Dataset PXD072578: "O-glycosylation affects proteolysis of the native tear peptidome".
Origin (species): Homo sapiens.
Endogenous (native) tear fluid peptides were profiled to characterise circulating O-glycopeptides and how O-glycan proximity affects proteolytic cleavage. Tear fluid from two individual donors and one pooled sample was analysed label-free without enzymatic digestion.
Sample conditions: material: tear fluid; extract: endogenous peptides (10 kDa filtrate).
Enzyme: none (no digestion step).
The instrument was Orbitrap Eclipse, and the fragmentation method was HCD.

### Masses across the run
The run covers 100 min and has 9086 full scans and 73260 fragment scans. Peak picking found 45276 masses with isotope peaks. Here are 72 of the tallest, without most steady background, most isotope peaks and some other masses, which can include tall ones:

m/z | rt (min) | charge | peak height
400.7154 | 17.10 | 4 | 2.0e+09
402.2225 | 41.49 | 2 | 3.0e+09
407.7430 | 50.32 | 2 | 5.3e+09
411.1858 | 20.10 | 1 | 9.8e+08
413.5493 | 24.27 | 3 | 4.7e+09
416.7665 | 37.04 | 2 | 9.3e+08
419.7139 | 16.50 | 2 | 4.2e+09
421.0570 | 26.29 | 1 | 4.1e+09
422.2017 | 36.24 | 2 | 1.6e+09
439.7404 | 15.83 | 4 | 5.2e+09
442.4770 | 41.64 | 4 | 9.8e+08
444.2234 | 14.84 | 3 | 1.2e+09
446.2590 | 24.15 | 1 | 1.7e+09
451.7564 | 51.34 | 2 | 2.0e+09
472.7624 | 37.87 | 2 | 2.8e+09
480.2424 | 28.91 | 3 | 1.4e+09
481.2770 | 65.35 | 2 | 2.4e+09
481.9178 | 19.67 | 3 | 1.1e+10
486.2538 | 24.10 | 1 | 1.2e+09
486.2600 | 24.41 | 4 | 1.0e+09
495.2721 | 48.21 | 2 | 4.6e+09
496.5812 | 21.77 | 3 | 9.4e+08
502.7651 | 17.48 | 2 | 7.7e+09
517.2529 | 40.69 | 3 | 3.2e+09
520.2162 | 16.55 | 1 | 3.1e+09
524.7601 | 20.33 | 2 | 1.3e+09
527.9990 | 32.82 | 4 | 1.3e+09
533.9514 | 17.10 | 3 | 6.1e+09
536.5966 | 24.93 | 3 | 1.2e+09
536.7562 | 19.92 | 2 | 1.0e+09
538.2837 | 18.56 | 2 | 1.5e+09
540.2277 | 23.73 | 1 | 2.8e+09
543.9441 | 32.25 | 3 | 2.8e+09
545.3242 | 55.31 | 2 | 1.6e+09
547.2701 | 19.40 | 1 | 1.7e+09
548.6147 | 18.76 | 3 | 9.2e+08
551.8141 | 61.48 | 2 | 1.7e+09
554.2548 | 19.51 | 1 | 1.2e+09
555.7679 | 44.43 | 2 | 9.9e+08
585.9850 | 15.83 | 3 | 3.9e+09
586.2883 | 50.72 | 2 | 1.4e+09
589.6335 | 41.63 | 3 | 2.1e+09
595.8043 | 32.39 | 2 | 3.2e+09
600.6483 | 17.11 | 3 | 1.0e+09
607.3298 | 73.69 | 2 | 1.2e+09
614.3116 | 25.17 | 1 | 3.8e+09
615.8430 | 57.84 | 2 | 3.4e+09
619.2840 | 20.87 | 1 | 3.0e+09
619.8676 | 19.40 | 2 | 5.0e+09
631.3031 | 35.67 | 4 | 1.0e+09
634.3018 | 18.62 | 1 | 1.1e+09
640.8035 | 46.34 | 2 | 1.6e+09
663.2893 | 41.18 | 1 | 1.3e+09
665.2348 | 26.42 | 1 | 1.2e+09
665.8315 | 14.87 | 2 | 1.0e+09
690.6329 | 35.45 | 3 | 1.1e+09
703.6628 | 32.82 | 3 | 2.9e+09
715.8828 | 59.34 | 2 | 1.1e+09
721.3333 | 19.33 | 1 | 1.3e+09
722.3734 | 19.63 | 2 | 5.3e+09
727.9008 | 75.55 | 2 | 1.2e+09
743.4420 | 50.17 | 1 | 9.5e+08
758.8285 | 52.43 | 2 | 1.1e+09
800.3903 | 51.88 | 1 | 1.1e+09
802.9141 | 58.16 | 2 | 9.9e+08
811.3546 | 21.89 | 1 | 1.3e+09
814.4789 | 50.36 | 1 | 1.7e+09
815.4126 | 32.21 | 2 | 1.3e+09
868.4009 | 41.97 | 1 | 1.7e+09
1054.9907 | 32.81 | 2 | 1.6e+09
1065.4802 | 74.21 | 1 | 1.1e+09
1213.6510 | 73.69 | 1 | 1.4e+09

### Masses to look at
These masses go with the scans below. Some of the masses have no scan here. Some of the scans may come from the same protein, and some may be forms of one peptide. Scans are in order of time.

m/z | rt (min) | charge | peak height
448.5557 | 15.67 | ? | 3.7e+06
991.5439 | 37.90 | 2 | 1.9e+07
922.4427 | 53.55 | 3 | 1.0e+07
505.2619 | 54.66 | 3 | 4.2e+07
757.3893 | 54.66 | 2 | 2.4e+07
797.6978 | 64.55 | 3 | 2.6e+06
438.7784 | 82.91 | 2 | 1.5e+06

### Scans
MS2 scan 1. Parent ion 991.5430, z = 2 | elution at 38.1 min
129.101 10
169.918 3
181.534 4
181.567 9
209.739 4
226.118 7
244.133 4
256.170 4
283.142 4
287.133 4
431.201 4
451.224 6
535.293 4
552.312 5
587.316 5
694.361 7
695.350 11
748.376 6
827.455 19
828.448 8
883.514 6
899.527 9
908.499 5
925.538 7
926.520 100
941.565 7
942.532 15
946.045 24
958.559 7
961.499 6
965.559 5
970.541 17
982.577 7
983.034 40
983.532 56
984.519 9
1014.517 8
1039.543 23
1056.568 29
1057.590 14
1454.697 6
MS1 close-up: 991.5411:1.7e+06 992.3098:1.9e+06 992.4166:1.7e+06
Matched peaks: no assignments
Best hit: no confident match

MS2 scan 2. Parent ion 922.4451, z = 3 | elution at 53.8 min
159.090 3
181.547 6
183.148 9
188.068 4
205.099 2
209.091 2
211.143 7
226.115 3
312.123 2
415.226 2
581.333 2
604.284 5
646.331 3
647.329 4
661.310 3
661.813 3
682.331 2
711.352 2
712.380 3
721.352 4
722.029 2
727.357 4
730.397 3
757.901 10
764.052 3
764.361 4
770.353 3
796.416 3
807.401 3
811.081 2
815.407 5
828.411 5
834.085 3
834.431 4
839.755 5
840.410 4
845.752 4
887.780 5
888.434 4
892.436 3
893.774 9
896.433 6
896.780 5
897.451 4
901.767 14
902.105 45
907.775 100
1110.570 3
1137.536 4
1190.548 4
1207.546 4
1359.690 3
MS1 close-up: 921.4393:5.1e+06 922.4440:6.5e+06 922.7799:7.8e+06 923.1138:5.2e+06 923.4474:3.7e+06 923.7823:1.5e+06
Matched peaks: no assignments
Best hit: none found

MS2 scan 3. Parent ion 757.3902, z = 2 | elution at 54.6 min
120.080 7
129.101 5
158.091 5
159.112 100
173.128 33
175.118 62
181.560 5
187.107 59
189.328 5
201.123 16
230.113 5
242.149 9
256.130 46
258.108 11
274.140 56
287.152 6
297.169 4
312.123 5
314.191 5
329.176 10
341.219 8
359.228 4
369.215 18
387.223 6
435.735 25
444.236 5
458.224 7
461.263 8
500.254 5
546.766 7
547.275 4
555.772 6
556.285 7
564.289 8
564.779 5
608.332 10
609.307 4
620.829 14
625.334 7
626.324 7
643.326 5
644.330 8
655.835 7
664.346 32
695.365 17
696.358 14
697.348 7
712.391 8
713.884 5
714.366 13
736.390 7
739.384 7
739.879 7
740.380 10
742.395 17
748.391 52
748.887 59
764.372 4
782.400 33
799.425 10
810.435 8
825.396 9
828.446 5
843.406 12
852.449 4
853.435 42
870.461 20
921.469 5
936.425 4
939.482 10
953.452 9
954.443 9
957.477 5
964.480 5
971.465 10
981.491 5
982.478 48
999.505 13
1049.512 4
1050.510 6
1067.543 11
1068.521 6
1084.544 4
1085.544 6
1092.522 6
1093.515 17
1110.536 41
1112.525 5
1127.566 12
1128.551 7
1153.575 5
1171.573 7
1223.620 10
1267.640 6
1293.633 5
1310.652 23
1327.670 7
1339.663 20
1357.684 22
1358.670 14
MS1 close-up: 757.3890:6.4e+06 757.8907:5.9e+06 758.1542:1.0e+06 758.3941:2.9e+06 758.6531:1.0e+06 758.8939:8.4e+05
Matched peaks:
y2	187.107
b3	274.140
b4	387.223
b8	870.461
b10	1127.566
b12	1327.670
b3-H2O	256.130
b4-H2O	369.215
b8-H2O	852.449
a4	359.228
parent-H2O^2	748.391
parent-NH3^2	748.887
Best hit: ATTIC(cam)LLPPC(cam)ISPA
Match confidence: highly likely
Alternatives: none

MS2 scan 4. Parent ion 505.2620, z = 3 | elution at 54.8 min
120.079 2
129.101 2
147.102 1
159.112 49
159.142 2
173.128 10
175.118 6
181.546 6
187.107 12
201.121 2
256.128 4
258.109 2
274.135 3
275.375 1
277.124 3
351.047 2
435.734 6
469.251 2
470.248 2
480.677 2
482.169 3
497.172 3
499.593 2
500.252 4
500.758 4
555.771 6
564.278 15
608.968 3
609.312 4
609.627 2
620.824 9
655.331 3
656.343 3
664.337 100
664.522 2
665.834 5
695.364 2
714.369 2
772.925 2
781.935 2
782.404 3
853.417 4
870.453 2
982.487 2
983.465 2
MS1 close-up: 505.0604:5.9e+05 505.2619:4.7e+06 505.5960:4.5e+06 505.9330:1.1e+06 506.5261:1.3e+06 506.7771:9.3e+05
Matched peaks:
y2	187.107
b3	274.135
b3-H2O	256.128
parent-NH3^3	499.593
Best hit: ATTIC(cam)LLPPC(cam)ISPA
Match confidence: about even
Alternatives: none

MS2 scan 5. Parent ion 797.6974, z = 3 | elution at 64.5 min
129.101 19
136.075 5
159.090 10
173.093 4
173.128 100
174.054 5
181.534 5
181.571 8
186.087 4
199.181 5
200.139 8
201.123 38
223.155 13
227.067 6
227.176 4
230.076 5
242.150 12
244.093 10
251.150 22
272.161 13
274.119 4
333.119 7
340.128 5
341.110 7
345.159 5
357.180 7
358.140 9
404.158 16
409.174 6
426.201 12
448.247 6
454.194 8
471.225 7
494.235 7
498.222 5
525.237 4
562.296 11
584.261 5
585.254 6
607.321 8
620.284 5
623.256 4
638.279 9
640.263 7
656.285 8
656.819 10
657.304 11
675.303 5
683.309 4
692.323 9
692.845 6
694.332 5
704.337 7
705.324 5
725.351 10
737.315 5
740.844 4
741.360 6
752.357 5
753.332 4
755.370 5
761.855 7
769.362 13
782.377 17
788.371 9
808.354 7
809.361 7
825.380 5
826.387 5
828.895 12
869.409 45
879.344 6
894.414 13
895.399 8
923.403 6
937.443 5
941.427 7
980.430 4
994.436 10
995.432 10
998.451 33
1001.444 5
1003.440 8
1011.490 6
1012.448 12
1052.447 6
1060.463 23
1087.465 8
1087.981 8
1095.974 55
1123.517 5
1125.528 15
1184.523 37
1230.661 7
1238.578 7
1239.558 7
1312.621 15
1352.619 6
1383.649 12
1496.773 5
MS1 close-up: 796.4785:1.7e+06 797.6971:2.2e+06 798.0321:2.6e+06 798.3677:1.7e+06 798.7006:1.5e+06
Matched peaks:
y6	694.332
y7	809.361
y11	1239.558
y11^2	620.284
y12	1352.619
y13^2	740.844
y18^2	1003.440
y19^2	1060.463
y20^2	1095.974
b2	201.123
b3	272.161
b20^2	1087.465
y2-H2O	200.139
y18-H2O^2	994.436
a2	173.128
Best hit: LSANADHMAQIEGLMDDVDFKA
Match confidence: more likely than not
Alternatives: none

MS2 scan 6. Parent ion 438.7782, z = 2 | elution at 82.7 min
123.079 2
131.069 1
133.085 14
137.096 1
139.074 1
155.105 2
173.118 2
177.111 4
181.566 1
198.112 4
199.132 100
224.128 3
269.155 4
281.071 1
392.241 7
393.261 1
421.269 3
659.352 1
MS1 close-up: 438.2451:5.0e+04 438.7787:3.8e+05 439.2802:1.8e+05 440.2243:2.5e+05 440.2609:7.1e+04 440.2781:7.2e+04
Matched peaks: no assignments
Best hit: none found

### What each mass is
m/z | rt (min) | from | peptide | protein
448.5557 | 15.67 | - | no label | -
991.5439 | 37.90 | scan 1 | no label | -
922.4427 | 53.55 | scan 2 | no label | -
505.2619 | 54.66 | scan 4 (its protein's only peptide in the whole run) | ATTIC(cam)LLPPC(cam)ISPA (only a guess) | AFF2, if the peptide is right (rests on one peptide)
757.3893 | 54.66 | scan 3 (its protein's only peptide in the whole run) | ATTIC(cam)LLPPC(cam)ISPA | AFF2 (rests on one peptide)
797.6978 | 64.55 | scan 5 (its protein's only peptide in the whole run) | LSANADHMAQIEGLMDDVDFKA (uncertain) | HYOU1, if the peptide is right (rests on one peptide)
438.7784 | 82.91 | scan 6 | no label | -